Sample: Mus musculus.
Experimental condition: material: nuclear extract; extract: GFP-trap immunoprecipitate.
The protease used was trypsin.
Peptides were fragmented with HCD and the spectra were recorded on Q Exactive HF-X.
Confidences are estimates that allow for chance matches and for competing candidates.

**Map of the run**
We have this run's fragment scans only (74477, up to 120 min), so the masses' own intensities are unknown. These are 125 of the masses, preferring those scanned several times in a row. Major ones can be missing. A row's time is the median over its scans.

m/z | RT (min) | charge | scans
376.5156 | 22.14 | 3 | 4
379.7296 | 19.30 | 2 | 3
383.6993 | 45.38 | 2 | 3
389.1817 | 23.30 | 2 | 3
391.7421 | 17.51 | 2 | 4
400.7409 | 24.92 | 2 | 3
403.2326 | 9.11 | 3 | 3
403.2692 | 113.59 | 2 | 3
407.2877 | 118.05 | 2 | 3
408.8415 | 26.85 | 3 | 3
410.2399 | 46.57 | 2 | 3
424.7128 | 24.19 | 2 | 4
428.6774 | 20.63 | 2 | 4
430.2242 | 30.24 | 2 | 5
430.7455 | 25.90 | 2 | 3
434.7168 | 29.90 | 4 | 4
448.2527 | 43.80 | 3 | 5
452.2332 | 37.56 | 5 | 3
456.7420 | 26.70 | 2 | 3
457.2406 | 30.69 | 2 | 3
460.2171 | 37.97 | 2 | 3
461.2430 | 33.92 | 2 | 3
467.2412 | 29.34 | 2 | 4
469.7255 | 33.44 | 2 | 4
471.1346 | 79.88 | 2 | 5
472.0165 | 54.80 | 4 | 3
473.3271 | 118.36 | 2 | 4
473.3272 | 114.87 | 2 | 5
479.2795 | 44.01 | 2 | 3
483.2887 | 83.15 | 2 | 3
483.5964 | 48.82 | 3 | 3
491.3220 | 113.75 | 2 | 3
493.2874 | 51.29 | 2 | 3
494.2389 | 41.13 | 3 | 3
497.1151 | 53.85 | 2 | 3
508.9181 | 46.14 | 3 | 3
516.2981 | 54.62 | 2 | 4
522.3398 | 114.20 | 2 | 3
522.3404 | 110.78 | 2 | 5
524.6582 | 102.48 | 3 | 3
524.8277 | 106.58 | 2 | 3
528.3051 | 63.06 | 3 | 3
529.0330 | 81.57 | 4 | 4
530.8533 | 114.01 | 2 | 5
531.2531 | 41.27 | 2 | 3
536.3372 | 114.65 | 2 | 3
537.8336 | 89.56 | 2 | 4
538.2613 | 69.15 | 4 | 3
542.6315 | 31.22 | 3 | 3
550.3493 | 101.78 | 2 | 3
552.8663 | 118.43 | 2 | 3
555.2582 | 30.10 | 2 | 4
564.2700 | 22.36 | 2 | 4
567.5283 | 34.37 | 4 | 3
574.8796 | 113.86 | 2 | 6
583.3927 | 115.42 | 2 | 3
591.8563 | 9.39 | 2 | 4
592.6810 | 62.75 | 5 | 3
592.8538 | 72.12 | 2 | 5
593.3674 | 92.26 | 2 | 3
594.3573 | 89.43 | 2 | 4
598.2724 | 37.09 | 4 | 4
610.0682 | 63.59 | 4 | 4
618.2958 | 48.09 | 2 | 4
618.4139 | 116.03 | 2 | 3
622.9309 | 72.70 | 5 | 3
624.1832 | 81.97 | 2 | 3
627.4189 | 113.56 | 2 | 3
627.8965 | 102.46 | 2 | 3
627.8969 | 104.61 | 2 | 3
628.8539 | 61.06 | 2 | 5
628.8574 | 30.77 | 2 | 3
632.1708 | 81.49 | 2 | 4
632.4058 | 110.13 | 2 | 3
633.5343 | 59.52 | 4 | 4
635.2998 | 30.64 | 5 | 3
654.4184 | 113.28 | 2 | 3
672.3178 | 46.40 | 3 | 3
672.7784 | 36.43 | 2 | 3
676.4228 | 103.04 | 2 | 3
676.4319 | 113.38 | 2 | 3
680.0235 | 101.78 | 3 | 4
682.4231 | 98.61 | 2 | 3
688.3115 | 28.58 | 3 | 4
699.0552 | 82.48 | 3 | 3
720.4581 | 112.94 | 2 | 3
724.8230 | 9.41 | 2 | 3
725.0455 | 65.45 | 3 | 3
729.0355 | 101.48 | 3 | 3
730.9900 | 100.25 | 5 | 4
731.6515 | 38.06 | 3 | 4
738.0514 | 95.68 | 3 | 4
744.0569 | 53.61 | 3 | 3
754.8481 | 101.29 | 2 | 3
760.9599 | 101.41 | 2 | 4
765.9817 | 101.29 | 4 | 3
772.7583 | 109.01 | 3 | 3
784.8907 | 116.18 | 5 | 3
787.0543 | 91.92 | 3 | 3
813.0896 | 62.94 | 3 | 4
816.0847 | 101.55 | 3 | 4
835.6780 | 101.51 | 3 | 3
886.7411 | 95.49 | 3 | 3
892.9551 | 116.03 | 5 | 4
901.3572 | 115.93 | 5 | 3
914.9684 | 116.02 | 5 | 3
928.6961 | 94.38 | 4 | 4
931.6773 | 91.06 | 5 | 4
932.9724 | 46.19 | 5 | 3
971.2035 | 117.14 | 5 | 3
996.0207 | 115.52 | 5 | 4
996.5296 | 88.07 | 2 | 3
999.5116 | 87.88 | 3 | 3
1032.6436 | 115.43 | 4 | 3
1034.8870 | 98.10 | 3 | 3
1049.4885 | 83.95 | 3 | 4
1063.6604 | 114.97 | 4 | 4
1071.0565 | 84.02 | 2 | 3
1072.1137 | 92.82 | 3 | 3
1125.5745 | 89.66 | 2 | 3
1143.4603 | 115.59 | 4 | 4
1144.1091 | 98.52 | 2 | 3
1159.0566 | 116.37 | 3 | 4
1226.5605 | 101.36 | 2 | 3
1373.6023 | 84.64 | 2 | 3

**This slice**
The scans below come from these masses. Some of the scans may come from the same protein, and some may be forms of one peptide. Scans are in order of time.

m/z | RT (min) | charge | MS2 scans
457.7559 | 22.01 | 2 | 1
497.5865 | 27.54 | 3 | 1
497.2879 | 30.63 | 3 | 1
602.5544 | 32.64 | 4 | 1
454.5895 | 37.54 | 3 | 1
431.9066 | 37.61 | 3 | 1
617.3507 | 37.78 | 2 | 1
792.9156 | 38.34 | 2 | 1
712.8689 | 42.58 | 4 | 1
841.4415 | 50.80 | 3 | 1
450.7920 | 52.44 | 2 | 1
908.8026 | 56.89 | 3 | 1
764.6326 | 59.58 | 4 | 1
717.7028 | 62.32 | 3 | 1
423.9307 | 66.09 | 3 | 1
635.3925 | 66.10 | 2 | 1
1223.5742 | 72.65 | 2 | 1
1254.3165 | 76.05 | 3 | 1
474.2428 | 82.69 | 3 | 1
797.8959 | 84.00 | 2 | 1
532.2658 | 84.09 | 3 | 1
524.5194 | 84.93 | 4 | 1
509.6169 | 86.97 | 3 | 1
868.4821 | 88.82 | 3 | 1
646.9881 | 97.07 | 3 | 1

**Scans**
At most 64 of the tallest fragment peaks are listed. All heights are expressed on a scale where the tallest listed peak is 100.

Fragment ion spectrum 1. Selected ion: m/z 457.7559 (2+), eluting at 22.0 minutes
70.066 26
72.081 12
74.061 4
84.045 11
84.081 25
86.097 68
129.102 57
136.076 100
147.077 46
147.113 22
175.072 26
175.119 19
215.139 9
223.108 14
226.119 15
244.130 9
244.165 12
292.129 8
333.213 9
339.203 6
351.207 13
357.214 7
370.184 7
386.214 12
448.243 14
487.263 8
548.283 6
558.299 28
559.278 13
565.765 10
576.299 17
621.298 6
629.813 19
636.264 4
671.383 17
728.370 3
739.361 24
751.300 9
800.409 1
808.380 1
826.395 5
Identified fragments: [(175.119, "y1"), (386.214, "y4"), (487.263, "y5"), (558.299, "y6"), (671.383, "y7"), (244.130, "b2"), (357.214, "b3"), (226.119, "b2-H2O"), (339.203, "b3-H2O"), (70.066, "imm(P)"), (74.061, "imm(T)"), (84.081, "imm(K-NH3)"), (86.097, "imm(L/I)")]
Hits:
1. DKLATPGGR: 0.99
Protein: Anillin (Anln, Q8K298)

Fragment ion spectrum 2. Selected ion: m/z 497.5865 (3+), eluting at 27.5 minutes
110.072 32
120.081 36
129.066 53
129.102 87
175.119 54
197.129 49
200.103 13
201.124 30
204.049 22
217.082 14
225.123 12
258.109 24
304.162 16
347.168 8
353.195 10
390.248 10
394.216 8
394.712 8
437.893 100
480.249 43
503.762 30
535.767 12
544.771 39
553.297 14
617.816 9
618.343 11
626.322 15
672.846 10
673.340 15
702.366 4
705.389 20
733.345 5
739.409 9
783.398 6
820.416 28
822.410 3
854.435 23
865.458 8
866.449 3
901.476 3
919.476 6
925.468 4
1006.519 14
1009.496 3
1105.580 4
Identified fragments: [(390.248, "y3"), (705.389, "y6"), (353.195, "y6++"), (820.416, "y7"), (919.476, "y8"), (1006.519, "y9"), (503.762, "y9++"), (1105.580, "y10"), (553.297, "y10++"), (617.816, "y11++"), (129.066, "b2"), (129.102, "y1-H2O"), (901.476, "y8-H2O"), (672.846, "y12-H2O++"), (673.340, "y12-NH3++")]
Hits:
1. GAQEVSVDSEVSRK: 0.99
Protein: Biorientation of chromosomes in cell division protein 1-like 1 (Bod1l, E9Q6J5)

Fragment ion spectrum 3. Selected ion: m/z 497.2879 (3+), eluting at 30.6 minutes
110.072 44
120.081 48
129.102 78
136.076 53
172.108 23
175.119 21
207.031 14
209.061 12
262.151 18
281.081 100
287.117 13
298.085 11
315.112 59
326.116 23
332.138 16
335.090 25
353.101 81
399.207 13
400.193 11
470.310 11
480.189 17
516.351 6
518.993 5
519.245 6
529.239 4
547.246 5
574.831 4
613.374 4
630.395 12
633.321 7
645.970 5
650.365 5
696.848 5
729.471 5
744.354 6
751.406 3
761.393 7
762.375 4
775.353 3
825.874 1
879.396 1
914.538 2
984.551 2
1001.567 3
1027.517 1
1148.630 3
Identified fragments: [(516.351, "y4"), (630.395, "y5"), (729.471, "y6"), (914.538, "y8"), (1001.567, "y9"), (1148.630, "y10"), (574.831, "y10++"), (761.393, "b7"), (129.102, "y1-H2O"), (613.374, "y5-NH3"), (984.551, "y9-NH3"), (744.354, "b7-NH3"), (120.081, "imm(F)")]
Hits:
1. KNVFSGQVNIKQK: 0.90
Protein: Anillin (Anln, Q8K298)

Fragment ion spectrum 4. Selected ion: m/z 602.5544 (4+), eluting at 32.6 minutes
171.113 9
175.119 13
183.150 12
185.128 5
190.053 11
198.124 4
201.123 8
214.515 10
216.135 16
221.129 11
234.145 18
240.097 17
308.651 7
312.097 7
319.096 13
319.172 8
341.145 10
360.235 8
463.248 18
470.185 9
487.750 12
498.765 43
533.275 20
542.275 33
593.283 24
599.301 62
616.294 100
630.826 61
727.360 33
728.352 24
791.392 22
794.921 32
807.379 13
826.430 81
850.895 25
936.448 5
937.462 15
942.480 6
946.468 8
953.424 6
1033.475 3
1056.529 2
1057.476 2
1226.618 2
Identified fragments: [(616.294, "y6"), (308.651, "y6++"), (826.430, "y8"), (463.248, "b8++"), (498.765, "b9++"), (542.275, "b10++"), (599.301, "b11++"), (727.360, "b13++"), (791.392, "b14++"), (937.462, "y9-NH3"), (533.275, "b10-H2O++"), (201.123, "int LS"), (341.145, "int PGGE"), (470.185, "int PGGEE")]
Hits:
1. RGREPLSEASNQQQPLPGGEEK: 0.90
Protein: Anillin (Anln, Q8K298)

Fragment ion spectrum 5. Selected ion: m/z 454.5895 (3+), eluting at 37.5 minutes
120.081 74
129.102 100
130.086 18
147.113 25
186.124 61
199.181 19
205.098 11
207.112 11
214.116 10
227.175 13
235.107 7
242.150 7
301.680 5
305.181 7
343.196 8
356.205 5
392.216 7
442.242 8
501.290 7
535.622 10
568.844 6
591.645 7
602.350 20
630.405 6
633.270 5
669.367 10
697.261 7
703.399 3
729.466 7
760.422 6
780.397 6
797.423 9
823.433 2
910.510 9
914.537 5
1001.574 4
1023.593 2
Relative to scan 3, the neutral mass is about 128.10 Da lighter. Recurring here: scan 3's y5, y6, y8 and y9.
Identified fragments: [(147.113, "y1"), (630.405, "y5"), (729.466, "y6"), (914.537, "y8"), (1001.574, "y9"), (501.290, "y9++"), (214.116, "b2"), (129.102, "y1-H2O"), (130.086, "y1-NH3"), (186.124, "a2"), (207.112, "int FS-CO"), (235.107, "int FS"), (120.081, "imm(F)")]
Hits:
1. NVFSGQVNIKQK: 0.99
Protein: Anillin (Anln, Q8K298)
Probable co-eluting peptide: FGTPLSASK, charge 2, m/z 454.25; its peaks: b2 205.098, y3 305.181, y4 392.216, y6 602.350, y7 703.399, y8 760.422

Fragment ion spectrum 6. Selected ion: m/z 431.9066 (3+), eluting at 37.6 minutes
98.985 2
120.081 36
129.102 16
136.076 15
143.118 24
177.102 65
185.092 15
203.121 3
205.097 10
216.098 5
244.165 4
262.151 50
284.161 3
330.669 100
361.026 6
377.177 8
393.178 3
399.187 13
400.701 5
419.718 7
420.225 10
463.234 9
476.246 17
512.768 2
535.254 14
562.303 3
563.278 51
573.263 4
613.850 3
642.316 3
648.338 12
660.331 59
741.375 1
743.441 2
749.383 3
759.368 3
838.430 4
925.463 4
Identified fragments: [(741.375, "y6"), (838.430, "y7"), (419.718, "y7++"), (925.463, "y8"), (463.234, "y8++"), (512.768, "y9++"), (562.303, "y10++"), (129.102, "y1-H2O"), (143.118, "a2"), (136.076, "imm(Y)")]
Hits:
1. GLVVSPKDYSTK: 0.90
Protein: Thioredoxin-like protein 4A (Txnl4a, P83877)

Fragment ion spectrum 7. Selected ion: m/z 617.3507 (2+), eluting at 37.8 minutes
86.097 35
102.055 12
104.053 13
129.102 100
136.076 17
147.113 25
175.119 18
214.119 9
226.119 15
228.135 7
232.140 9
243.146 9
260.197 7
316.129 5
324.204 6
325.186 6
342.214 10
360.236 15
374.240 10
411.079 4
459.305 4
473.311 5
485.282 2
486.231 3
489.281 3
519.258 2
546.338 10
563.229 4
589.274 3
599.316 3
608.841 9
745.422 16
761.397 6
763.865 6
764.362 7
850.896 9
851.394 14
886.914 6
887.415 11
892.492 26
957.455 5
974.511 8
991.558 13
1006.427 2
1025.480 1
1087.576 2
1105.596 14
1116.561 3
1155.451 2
Against scan 3, this peptide measures about 256.16 Da lighter. Recurring here: that scan's b7. Moved by the same mass: scan 3's y4 to 260.197 (y2 here), y5 to 374.240 (y3 here), y6 to 473.311 (y4 here), y9 to 745.422 (y7 here), y10 to 892.492 (y8 here).
Identified fragments: [(147.113, "y1"), (260.197, "y2"), (374.240, "y3"), (473.311, "y4"), (745.422, "y7"), (892.492, "y8"), (991.558, "y9"), (1105.596, "y10"), (243.146, "b2"), (342.214, "b3"), (489.281, "b4"), (761.397, "b7"), (974.511, "b9"), (129.102, "y1-H2O"), (226.119, "b2-NH3"), (324.204, "b3-H2O"), (325.186, "b3-NH3"), (608.841, "precursor-NH3++"), (214.119, "int NV"), (228.135, "int QV"), (86.097, "imm(L/I)")]
Hits:
1. KNVFSGQVNIK: 0.99
Protein: Anillin (Anln, Q8K298)

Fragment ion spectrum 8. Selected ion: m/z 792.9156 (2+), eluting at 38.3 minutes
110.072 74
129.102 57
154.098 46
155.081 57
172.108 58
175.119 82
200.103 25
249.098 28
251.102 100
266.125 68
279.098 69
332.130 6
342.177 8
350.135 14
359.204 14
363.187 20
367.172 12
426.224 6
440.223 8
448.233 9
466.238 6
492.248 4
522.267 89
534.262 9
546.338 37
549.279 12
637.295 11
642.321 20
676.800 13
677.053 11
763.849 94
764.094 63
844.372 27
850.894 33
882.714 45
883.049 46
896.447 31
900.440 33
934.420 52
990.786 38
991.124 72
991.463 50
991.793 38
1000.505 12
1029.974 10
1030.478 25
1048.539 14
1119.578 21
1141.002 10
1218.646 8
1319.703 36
Identified fragments: [(363.187, "y3"), (549.279, "y5"), (1048.539, "y10"), (1119.578, "y11"), (1218.646, "y12"), (1319.703, "y13"), (266.125, "b2"), (367.172, "b3"), (466.238, "b4"), (129.102, "y1-H2O"), (249.098, "b2-NH3"), (448.233, "b4-H2O"), (110.072, "imm(H)")]
Hits:
1. HQTVASTPLTSVTDK: 0.90
Protein: Anillin (Anln, Q8K298)

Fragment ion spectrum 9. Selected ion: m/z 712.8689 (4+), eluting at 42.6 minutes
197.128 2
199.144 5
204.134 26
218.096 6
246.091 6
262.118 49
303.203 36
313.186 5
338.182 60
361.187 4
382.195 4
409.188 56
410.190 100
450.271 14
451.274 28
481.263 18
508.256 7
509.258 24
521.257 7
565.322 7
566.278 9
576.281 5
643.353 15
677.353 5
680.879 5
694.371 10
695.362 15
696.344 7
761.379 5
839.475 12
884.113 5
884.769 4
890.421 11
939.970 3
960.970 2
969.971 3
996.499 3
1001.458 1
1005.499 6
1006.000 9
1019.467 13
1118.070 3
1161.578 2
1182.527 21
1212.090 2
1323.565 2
Identified fragments: [(643.353, "y7"), (839.475, "y9"), (1118.070, "y23++"), (1161.578, "y24++"), (1212.090, "y25++"), (884.113, "y27+++"), (199.144, "b2"), (313.186, "b3"), (969.971, "b19++"), (1005.499, "b20++"), (694.371, "b7-NH3"), (960.970, "b19-H2O++"), (996.499, "b20-H2O++"), (1006.000, "b20++ iso1")]
Hits:
1. VVNITSPTHDGSSRSPTTTAPVSAAAAPR: 0.90
Protein: Isoform 2 of ETS-related transcription factor Elf-2 (Elf2, Q9JHC9-3) (or a close relative)

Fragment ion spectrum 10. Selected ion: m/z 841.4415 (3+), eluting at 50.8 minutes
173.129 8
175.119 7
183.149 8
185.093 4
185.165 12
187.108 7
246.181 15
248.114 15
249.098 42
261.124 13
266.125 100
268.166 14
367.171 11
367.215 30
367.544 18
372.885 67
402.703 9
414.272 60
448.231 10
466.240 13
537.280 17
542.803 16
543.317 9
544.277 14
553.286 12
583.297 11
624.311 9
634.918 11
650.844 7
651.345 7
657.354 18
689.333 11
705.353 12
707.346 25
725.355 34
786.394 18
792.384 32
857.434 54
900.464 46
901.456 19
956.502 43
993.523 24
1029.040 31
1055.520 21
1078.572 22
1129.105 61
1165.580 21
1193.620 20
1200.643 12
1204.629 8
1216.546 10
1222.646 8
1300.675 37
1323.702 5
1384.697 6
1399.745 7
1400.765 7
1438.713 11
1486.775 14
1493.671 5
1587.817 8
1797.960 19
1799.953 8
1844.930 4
Against scan 8, this peptide measures about 937.49 Da heavier. The peaks in common include that scan's b2, b3 and b4. Moved by the same mass: that scan's y3 to 1300.675 (y12 here), y5 to 1486.775 (y14 here).
Identified fragments: [(246.181, "y2"), (414.272, "y4"), (543.317, "y5"), (657.354, "y6"), (786.394, "y7"), (857.434, "y8"), (956.502, "y9"), (542.803, "y10++"), (1300.675, "y12"), (650.844, "y12++"), (1399.745, "y13"), (1486.775, "y14"), (1587.817, "y15"), (1797.960, "y17"), (993.523, "y19++"), (1029.040, "y20++"), (1078.572, "y21++"), (1129.105, "y22++"), (266.125, "b2"), (367.171, "b3"), (466.240, "b4"), (537.280, "b5"), (624.311, "b6"), (725.355, "b7"), (1222.646, "b12"), (1323.702, "b13"), (1438.713, "b14"), (248.114, "b2-H2O"), (249.098, "b2-NH3"), (448.231, "b4-H2O"), (707.346, "b7-H2O"), (402.703, "b8-H2O++"), (553.286, "b11-H2O++"), (1204.629, "b12-H2O"), (187.108, "int SV"), (268.166, "int PAV"), (651.345, "y12++ iso1")]
Hits:
1. HQTVASTPLTSVTDKVAENEPAVK: 0.99
Protein: Anillin (Anln, Q8K298)

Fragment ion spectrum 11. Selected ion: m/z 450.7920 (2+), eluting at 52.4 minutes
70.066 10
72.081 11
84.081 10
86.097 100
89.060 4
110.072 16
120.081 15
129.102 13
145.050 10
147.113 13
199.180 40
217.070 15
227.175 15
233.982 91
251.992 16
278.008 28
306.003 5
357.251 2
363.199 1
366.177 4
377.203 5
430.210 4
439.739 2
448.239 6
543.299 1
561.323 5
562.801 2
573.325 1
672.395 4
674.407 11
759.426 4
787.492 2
Identified fragments: [(147.113, "y1"), (377.203, "y3"), (448.239, "y4"), (561.323, "y5"), (674.407, "y6"), (787.492, "y7"), (227.175, "b2"), (129.102, "y1-H2O"), (199.180, "a2"), (84.081, "imm(K-NH3)"), (86.097, "imm(L/I)")]
Hits:
1. LLLIATEK: 0.99
Protein: Anillin (Anln, Q8K298)

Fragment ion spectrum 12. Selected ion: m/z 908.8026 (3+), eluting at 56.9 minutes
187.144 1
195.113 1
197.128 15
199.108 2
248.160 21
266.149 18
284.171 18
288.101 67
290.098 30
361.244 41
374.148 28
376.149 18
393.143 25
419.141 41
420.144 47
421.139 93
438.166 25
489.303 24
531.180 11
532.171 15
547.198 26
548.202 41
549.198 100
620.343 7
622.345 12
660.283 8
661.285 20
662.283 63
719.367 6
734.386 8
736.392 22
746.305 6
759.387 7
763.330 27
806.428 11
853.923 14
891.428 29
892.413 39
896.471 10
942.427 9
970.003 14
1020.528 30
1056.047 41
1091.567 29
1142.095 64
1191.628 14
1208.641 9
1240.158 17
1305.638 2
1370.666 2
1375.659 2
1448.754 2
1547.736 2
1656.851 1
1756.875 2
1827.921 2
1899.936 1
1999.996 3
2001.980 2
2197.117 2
Identified fragments: [(284.171, "y2"), (1448.754, "y12"), (896.471, "y15++"), (970.003, "y16++"), (1020.528, "y17++"), (1056.047, "y18++"), (1091.567, "y19++"), (1142.095, "y20++"), (1191.628, "y21++"), (1240.158, "y22++")]
Hits:
1. ASSPVTAATFITENREAQNPELLHK: 0.90
Protein: Anillin (Anln, Q8K298)

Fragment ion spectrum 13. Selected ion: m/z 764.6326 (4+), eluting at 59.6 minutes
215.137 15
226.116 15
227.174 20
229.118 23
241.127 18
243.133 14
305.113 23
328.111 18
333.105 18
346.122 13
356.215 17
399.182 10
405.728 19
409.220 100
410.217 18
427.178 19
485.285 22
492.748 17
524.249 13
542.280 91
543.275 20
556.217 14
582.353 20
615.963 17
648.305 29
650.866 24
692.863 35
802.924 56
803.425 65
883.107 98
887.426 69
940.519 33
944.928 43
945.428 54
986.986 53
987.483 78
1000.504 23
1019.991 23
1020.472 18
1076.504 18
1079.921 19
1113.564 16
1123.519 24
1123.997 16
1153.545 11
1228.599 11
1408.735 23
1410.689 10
Identified fragments: [(409.220, "y3"), (524.249, "y4"), (887.426, "y7"), (1000.504, "y8"), (1228.599, "y10"), (692.863, "y11++"), (986.986, "y17++"), (1123.519, "y20++"), (405.728, "b7++"), (542.280, "b10++"), (648.305, "b18+++"), (883.107, "b24+++"), (241.127, "b2-NH3"), (1153.545, "b11-NH3"), (1410.689, "b14-NH3"), (1019.991, "b19-NH3++"), (227.174, "int LL"), (229.118, "int DL"), (987.483, "y17++ iso1")]
Hits:
1. TRVPRAESADSLGSEDRDLLYSIDAYR: 0.90
Protein: Anillin (Anln, Q8K298)

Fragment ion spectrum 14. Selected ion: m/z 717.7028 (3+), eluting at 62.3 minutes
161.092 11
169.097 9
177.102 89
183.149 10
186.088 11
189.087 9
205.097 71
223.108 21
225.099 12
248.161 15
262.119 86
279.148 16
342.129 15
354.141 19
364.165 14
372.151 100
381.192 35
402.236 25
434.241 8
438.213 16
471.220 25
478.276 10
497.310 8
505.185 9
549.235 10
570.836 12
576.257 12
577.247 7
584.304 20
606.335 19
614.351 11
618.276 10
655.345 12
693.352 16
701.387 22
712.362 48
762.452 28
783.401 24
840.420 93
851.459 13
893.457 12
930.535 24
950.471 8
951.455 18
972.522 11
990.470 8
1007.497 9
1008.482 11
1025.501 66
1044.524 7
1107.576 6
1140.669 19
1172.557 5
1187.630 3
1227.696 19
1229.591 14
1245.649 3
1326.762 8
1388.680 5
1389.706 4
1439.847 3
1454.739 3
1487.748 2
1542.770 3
Identified fragments: [(248.161, "y2"), (693.352, "y7"), (893.457, "y9"), (1107.576, "y11"), (1388.680, "y14"), (1487.748, "y15"), (851.459, "y17++"), (189.087, "b2"), (1044.524, "b10"), (161.092, "a2")]
Hits:
1. TSNFTLVGSHTLSLSSVGDTK: 0.90
Protein: Anillin (Anln, Q8K298)
Probable co-eluting peptide: GFGFGQGAGALVHSE, charge 2, m/z 717.34; its peaks: b2 205.097, b3 262.119, y3 372.151, y4 471.220, y5 584.304, y6 655.345, y7 712.362, y8 783.401, y9 840.420, y11 1025.501, y13 1229.591

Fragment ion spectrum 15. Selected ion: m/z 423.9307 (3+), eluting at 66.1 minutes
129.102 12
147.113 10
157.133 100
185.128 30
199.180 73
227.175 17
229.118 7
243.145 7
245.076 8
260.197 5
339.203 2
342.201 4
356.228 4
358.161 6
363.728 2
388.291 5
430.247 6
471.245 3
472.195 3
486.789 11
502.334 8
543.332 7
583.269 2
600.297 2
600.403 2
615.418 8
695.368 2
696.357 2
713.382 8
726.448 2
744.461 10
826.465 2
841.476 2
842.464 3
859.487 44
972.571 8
Identified fragments: [(147.113, "y1"), (260.197, "y2"), (388.291, "y3"), (502.334, "y4"), (615.418, "y5"), (744.461, "y6"), (859.487, "y7"), (430.247, "y7++"), (972.571, "y8"), (486.789, "y8++"), (543.332, "y9++"), (185.128, "b2"), (129.102, "y1-H2O"), (726.448, "y6-H2O"), (363.728, "y6-H2O++"), (841.476, "y7-H2O"), (842.464, "y7-NH3"), (157.133, "a2"), (199.180, "int LL-CO"), (227.175, "int LL"), (229.118, "int ID"), (243.145, "int NK"), (245.076, "int DE"), (342.201, "int LID"), (356.228, "int LNK"), (358.161, "int IDE"), (471.245, "int LIDE")]
Hits:
1. ALLIDELNKLK: 0.99
Protein: Anillin (Anln, Q8K298)

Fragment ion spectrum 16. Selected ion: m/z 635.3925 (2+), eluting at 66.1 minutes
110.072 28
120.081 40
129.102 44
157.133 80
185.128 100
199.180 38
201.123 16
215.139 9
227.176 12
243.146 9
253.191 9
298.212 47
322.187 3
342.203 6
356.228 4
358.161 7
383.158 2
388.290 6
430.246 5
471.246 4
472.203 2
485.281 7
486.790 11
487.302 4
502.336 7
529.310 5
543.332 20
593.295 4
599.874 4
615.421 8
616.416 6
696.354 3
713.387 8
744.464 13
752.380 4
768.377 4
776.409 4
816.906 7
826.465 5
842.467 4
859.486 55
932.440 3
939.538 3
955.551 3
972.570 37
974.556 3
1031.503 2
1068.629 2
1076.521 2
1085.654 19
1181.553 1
Same neutral mass as scan 15, in a different charge state and at about the same time. Recurring here: that scan's y4, y5, y6, y7, y7++, y8, y8++ and y9++.
Identified fragments: [(388.290, "y3"), (502.336, "y4"), (615.421, "y5"), (744.464, "y6"), (859.486, "y7"), (430.246, "y7++"), (972.570, "y8"), (486.790, "y8++"), (1085.654, "y9"), (543.332, "y9++"), (599.874, "y10++"), (185.128, "b2"), (298.212, "b3"), (129.102, "y1-H2O"), (842.467, "y7-NH3"), (955.551, "y8-NH3"), (1068.629, "y9-NH3"), (157.133, "a2"), (199.180, "int LL-CO"), (227.176, "int LL"), (243.146, "int NK"), (342.203, "int LID"), (356.228, "int LNK"), (358.161, "int IDE"), (471.246, "int LIDE"), (472.203, "int DELN")]
Hits:
1. ALLIDELNKLK: 0.99
Protein: Anillin (Anln, Q8K298)

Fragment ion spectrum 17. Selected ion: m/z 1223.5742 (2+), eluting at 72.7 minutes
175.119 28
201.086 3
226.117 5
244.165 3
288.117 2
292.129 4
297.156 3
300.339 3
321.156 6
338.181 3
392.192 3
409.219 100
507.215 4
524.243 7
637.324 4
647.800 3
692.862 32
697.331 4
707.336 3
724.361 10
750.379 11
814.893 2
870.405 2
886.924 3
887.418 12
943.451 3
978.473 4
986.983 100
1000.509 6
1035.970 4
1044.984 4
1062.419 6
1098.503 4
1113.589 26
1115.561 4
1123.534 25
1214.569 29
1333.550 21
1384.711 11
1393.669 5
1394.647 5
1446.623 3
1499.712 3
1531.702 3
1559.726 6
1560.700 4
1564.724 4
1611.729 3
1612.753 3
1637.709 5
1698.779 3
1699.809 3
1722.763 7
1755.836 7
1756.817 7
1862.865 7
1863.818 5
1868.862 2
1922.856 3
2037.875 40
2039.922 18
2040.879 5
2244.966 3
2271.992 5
Compared with scan 13, the neutral mass is about 609.37 Da lighter. Shared peaks include scan 13's y3, y4, y7, y8, y11++, y17++ and y20++.
Identified fragments: [(175.119, "y1"), (338.181, "y2"), (409.219, "y3"), (524.243, "y4"), (637.324, "y5"), (724.361, "y6"), (887.418, "y7"), (1000.509, "y8"), (1113.589, "y9"), (1384.711, "y11"), (692.862, "y11++"), (750.379, "y12++"), (814.893, "y13++"), (886.924, "y15++"), (943.451, "y16++"), (986.983, "y17++"), (1123.534, "y20++"), (201.086, "b2"), (288.117, "b3"), (1062.419, "b11"), (1333.550, "b13"), (1446.623, "b14"), (1559.726, "b15"), (1722.763, "b16"), (2271.992, "b21"), (321.156, "y2-NH3"), (392.192, "y3-NH3"), (507.215, "y4-NH3"), (707.336, "y6-NH3"), (870.405, "y7-NH3"), (1698.779, "y14-NH3"), (1755.836, "y15-NH3"), (978.473, "y17-NH3++"), (1035.970, "y18-NH3++"), (1214.569, "precursor-H2O++")]
Hits:
1. AESADSLGSEDRDLLYSIDAYR: 0.99
Protein: Anillin (Anln, Q8K298)

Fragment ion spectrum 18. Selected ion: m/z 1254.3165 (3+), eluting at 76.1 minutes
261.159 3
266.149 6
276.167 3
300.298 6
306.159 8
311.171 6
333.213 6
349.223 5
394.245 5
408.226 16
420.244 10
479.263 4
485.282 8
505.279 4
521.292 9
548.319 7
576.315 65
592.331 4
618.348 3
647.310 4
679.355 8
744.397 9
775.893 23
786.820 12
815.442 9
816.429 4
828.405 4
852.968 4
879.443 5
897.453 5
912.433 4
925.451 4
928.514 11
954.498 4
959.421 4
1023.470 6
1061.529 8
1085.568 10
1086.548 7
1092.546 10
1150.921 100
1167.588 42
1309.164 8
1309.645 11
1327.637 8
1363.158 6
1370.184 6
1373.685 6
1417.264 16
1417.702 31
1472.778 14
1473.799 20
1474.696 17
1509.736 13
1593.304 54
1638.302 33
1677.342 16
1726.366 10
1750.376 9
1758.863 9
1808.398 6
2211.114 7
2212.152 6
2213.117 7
Identified fragments: [(333.213, "y3"), (420.244, "y4"), (521.292, "y5"), (592.331, "y6"), (679.355, "y7"), (879.443, "y9"), (775.893, "y16++"), (912.433, "y19++"), (1309.164, "y28++"), (1373.685, "y29++"), (1593.304, "y34++"), (1677.342, "y36++"), (1150.921, "y37+++"), (311.171, "b3"), (408.226, "b4"), (505.279, "b5"), (576.315, "b6"), (744.397, "b8"), (815.442, "b9"), (928.514, "b10"), (1472.778, "b16"), (548.319, "a6"), (266.149, "int PPA"), (394.245, "int AKPP")]
Hits:
1. [-17.0265]-QAKPPAPAAISESVAAPAALLSADRGLNSGSEASATSSVK: 0.90
Protein: Anillin (Anln, Q8K298)

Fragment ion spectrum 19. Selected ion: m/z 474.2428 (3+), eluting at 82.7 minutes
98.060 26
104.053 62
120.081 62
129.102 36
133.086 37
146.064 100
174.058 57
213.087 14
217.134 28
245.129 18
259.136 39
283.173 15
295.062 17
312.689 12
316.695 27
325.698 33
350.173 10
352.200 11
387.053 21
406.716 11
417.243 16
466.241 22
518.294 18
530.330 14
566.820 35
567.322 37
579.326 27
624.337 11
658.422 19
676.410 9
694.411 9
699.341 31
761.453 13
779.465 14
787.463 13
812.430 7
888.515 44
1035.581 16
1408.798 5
Identified fragments: [(417.243, "y3"), (530.330, "y4"), (658.422, "y5"), (787.463, "y6"), (888.515, "y7"), (1035.581, "y8"), (518.294, "y8++"), (566.820, "y9++"), (624.337, "y10++"), (174.058, "b1"), (146.064, "a1"), (213.087, "int DP"), (217.134, "int PF-CO"), (245.129, "int PF"), (104.053, "imm(M)"), (120.081, "imm(F)"), (567.322, "y9++ iso1")]
Hits:
1. [+42.0106]-MDPFTEKLLER: 0.99
Protein: Anillin (Anln, Q8K298)

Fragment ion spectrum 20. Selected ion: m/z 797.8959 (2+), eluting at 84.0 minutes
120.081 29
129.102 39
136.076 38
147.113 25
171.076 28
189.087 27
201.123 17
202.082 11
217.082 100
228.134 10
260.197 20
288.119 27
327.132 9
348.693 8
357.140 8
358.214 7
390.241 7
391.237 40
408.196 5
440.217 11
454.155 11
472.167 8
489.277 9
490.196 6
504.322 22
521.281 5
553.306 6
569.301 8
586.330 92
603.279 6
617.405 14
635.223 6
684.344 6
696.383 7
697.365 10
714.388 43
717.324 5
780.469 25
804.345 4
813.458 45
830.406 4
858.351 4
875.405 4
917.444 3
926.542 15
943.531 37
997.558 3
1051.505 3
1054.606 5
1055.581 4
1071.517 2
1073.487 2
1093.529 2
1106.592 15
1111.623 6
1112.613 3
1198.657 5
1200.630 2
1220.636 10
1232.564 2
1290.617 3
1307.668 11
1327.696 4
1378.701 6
Identified fragments: [(147.113, "y1"), (260.197, "y2"), (391.237, "y3"), (504.322, "y4"), (617.405, "y5"), (780.469, "y6"), (943.531, "y7"), (1106.592, "y8"), (1220.636, "y9"), (1307.668, "y10"), (1378.701, "y11"), (217.082, "b2"), (288.119, "b3"), (129.102, "y1-H2O"), (357.140, "b4-H2O"), (472.167, "b5-NH3"), (189.087, "a2"), (202.082, "int SN"), (327.132, "int YY"), (358.214, "int LIM"), (390.241, "int YLI"), (440.217, "int YYL"), (490.196, "int YYY"), (521.281, "int YLIM"), (553.306, "int YYLI"), (603.279, "int YYYL"), (136.076, "imm(Y)")]
Hits:
1. TDASNYYYLIMLK: 0.99
Protein: Anillin (Anln, Q8K298)

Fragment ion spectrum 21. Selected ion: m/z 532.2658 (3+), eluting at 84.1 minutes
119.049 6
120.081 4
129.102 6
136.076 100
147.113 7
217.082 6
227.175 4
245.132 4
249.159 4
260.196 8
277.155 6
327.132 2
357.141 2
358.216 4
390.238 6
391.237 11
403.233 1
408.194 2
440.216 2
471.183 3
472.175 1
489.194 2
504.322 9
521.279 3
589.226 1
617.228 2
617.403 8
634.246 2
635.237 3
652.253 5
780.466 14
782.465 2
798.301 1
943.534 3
Same neutral mass as scan 20, at another charge and at about the same time. The peaks in common include scan 20's b2, y1, y2, y3, y4, y5, y6 and y7.
Identified fragments: [(147.113, "y1"), (260.196, "y2"), (391.237, "y3"), (504.322, "y4"), (617.403, "y5"), (780.466, "y6"), (943.534, "y7"), (217.082, "b2"), (489.194, "b5"), (652.253, "b6"), (129.102, "y1-H2O"), (357.141, "b4-H2O"), (471.183, "b5-H2O"), (634.246, "b6-H2O"), (635.237, "b6-NH3"), (798.301, "b7-NH3"), (227.175, "int LI"), (245.132, "int IM"), (249.159, "int YL-CO"), (277.155, "int YL"), (327.132, "int YY"), (358.216, "int LIM"), (390.238, "int YLI"), (440.216, "int YYL"), (521.279, "int YLIM"), (136.076, "imm(Y)")]
Hits:
1. TDASNYYYLIMLK: 0.99
Protein: Anillin (Anln, Q8K298)

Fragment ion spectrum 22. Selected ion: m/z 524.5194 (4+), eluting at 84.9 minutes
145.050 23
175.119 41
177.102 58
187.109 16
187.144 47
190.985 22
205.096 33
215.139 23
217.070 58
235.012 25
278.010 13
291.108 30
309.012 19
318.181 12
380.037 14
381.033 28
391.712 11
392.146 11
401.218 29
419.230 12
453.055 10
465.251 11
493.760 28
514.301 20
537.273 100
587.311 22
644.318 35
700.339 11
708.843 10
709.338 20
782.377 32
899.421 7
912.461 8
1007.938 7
Identified fragments: [(175.119, "y1"), (391.712, "y6++"), (465.251, "y7++"), (493.760, "y8++"), (537.273, "y9++"), (644.318, "y11++"), (708.843, "y12++"), (782.377, "y13++"), (205.096, "b2"), (318.181, "b3"), (419.230, "b4"), (912.461, "y7-NH3"), (401.218, "b4-H2O"), (514.301, "b5-H2O"), (177.102, "a2"), (187.109, "int VS"), (187.144, "int LT-CO"), (215.139, "int LT"), (392.146, "int FED")]
Hits:
1. GFLTIFEDVSGFGAWHRR: 0.99
Protein: Anillin (Anln, Q8K298)

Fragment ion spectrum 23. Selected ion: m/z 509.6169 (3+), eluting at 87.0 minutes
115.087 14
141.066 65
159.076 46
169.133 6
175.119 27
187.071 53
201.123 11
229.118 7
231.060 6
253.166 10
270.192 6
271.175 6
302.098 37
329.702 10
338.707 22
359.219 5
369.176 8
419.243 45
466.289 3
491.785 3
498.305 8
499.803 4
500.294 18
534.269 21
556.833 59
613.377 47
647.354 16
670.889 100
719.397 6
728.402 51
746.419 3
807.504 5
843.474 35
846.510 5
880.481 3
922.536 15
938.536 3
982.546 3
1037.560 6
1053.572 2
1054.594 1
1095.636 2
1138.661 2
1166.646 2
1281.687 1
Identified fragments: [(175.119, "y1"), (419.243, "y3"), (534.269, "y4"), (647.354, "y5"), (746.419, "y6"), (843.474, "y7"), (500.294, "y8++"), (556.833, "y9++"), (613.377, "y10++"), (670.889, "y11++"), (728.402, "y12++"), (187.071, "b2"), (302.098, "b3"), (880.481, "b8"), (270.192, "y2-H2O"), (271.175, "y2-NH3"), (982.546, "y8-NH3"), (1095.636, "y9-NH3"), (719.397, "y12-H2O++"), (159.076, "a2"), (201.123, "int DL-CO"), (229.118, "int DL"), (231.060, "int DD"), (498.305, "int DLLR")]
Hits:
1. ADDLLRPVLDMLR: 0.99
Protein: A-kinase anchoring protein 17A (Akap17a, A0AAA9WW07)

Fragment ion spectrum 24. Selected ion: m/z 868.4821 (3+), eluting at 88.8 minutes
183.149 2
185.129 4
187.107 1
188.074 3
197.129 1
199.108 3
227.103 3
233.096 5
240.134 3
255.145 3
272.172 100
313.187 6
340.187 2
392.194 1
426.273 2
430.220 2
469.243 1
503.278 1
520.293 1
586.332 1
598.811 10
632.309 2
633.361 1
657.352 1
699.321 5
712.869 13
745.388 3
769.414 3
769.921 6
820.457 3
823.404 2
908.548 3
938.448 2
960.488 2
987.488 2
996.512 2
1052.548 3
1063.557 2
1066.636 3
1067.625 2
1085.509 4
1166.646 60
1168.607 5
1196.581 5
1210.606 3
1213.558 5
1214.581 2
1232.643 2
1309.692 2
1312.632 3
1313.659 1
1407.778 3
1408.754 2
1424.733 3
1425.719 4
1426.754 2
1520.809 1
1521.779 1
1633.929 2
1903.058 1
Identified fragments: [(272.172, "y2"), (1066.636, "y10"), (430.220, "b3"), (699.321, "b6"), (598.811, "b10++"), (1309.692, "b11"), (1424.733, "b12"), (712.869, "b12++"), (769.414, "b13++"), (1166.646, "b21++"), (255.145, "y2-NH3"), (1520.809, "b13-NH3"), (187.107, "int SV"), (769.921, "b13++ iso1")]
Hits:
1. WSRPGDRILDIDIPLSVGILDPR: 0.90
Protein: Transcription factor CP2-like protein 1 (Tfcp2l1, Q3UNW5)

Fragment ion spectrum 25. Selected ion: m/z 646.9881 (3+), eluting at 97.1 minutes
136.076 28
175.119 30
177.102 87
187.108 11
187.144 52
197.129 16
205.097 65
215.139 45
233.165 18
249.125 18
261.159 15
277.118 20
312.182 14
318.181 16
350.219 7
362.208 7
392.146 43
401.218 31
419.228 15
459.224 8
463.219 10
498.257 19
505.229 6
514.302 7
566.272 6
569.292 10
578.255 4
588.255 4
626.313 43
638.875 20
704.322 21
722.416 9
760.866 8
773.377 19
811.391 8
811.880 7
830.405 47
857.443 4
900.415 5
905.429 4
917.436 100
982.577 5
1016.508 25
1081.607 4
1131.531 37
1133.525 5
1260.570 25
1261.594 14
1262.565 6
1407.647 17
Compared with scan 22, this peptide measures about 156.11 Da lighter. Recurring here: that scan's b2, b3, b4 and y1. Shifted by that mass, divided by the ion's charge: that scan's y9++ to 459.224 (y8++ here), y11++ to 566.272 (y10++ here), y13++ to 704.322 (y12++ here).
Identified fragments: [(175.119, "y1"), (312.182, "y2"), (498.257, "y3"), (569.292, "y4"), (626.313, "y5"), (773.377, "y6"), (830.405, "y7"), (917.436, "y8"), (459.224, "y8++"), (1016.508, "y9"), (1131.531, "y10"), (566.272, "y10++"), (1260.570, "y11"), (1407.647, "y12"), (704.322, "y12++"), (760.866, "y13++"), (811.391, "y14++"), (205.097, "b2"), (318.181, "b3"), (419.228, "b4"), (900.415, "y8-NH3"), (401.218, "b4-H2O"), (514.302, "b5-H2O"), (905.429, "b8-H2O"), (177.102, "a2"), (187.108, "int VS"), (187.144, "int LT-CO"), (197.129, "int LT-H2O"), (215.139, "int LT"), (233.165, "int FL-CO"), (249.125, "int FE-CO"), (261.159, "int FL"), (277.118, "int FE"), (362.208, "int FLT"), (392.146, "int FED"), (505.229, "int IFED")]
Hits:
1. GFLTIFEDVSGFGAWHR: 0.99
Protein: Anillin (Anln, Q8K298)

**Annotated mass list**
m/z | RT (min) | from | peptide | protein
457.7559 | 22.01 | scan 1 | DKLATPGGR | Anln
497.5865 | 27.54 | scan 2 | GAQEVSVDSEVSRK | Bod1l
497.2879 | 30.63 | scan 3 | KNVFSGQVNIKQK | Anln
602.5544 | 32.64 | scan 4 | RGREPLSEASNQQQPLPGGEEK | Anln
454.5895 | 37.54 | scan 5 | NVFSGQVNIKQK | Anln
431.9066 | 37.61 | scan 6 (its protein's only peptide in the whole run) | GLVVSPKDYSTK | Txnl4a (rests on one peptide)
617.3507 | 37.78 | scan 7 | KNVFSGQVNIK | Anln
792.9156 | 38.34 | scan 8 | HQTVASTPLTSVTDK | Anln
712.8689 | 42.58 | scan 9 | VVNITSPTHDGSSRSPTTTAPVSAAAAPR | Elf2 (or a close relative)
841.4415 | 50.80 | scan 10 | HQTVASTPLTSVTDKVAENEPAVK | Anln
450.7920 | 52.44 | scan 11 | LLLIATEK | Anln
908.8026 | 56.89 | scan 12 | ASSPVTAATFITENREAQNPELLHK | Anln
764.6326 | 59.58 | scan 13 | TRVPRAESADSLGSEDRDLLYSIDAYR | Anln
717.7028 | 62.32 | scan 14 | TSNFTLVGSHTLSLSSVGDTK | Anln
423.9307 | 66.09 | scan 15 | ALLIDELNKLK | Anln
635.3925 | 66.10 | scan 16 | ALLIDELNKLK | Anln
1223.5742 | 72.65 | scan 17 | AESADSLGSEDRDLLYSIDAYR | Anln
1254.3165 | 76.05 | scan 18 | [-17.0265]-QAKPPAPAAISESVAAPAALLSADRGLNSGSEASATSSVK | Anln
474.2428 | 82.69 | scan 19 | [+42.0106]-MDPFTEKLLER | Anln
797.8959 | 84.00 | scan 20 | TDASNYYYLIMLK | Anln
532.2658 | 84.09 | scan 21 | TDASNYYYLIMLK | Anln
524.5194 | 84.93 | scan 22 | GFLTIFEDVSGFGAWHRR | Anln
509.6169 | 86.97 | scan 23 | ADDLLRPVLDMLR | Akap17a
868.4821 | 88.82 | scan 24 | WSRPGDRILDIDIPLSVGILDPR | Tfcp2l1
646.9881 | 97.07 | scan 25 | GFLTIFEDVSGFGAWHR | Anln

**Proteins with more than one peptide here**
- Scans 1, 3, 4, 5, 7, 8, 10, 11, 12, 13, 14, 15, 16, 17, 18, 19, 20, 21, 22 and 25: 18 peptides of Anillin (Anln, Q8K298). These scans cover residues 1-11, 39-60, 103-142, 291-315, 355-363, 472-495, 646-672, 702-714, 757-764, 766-776, 822-834, 933-953 and 985-1002 of its 1121 residues.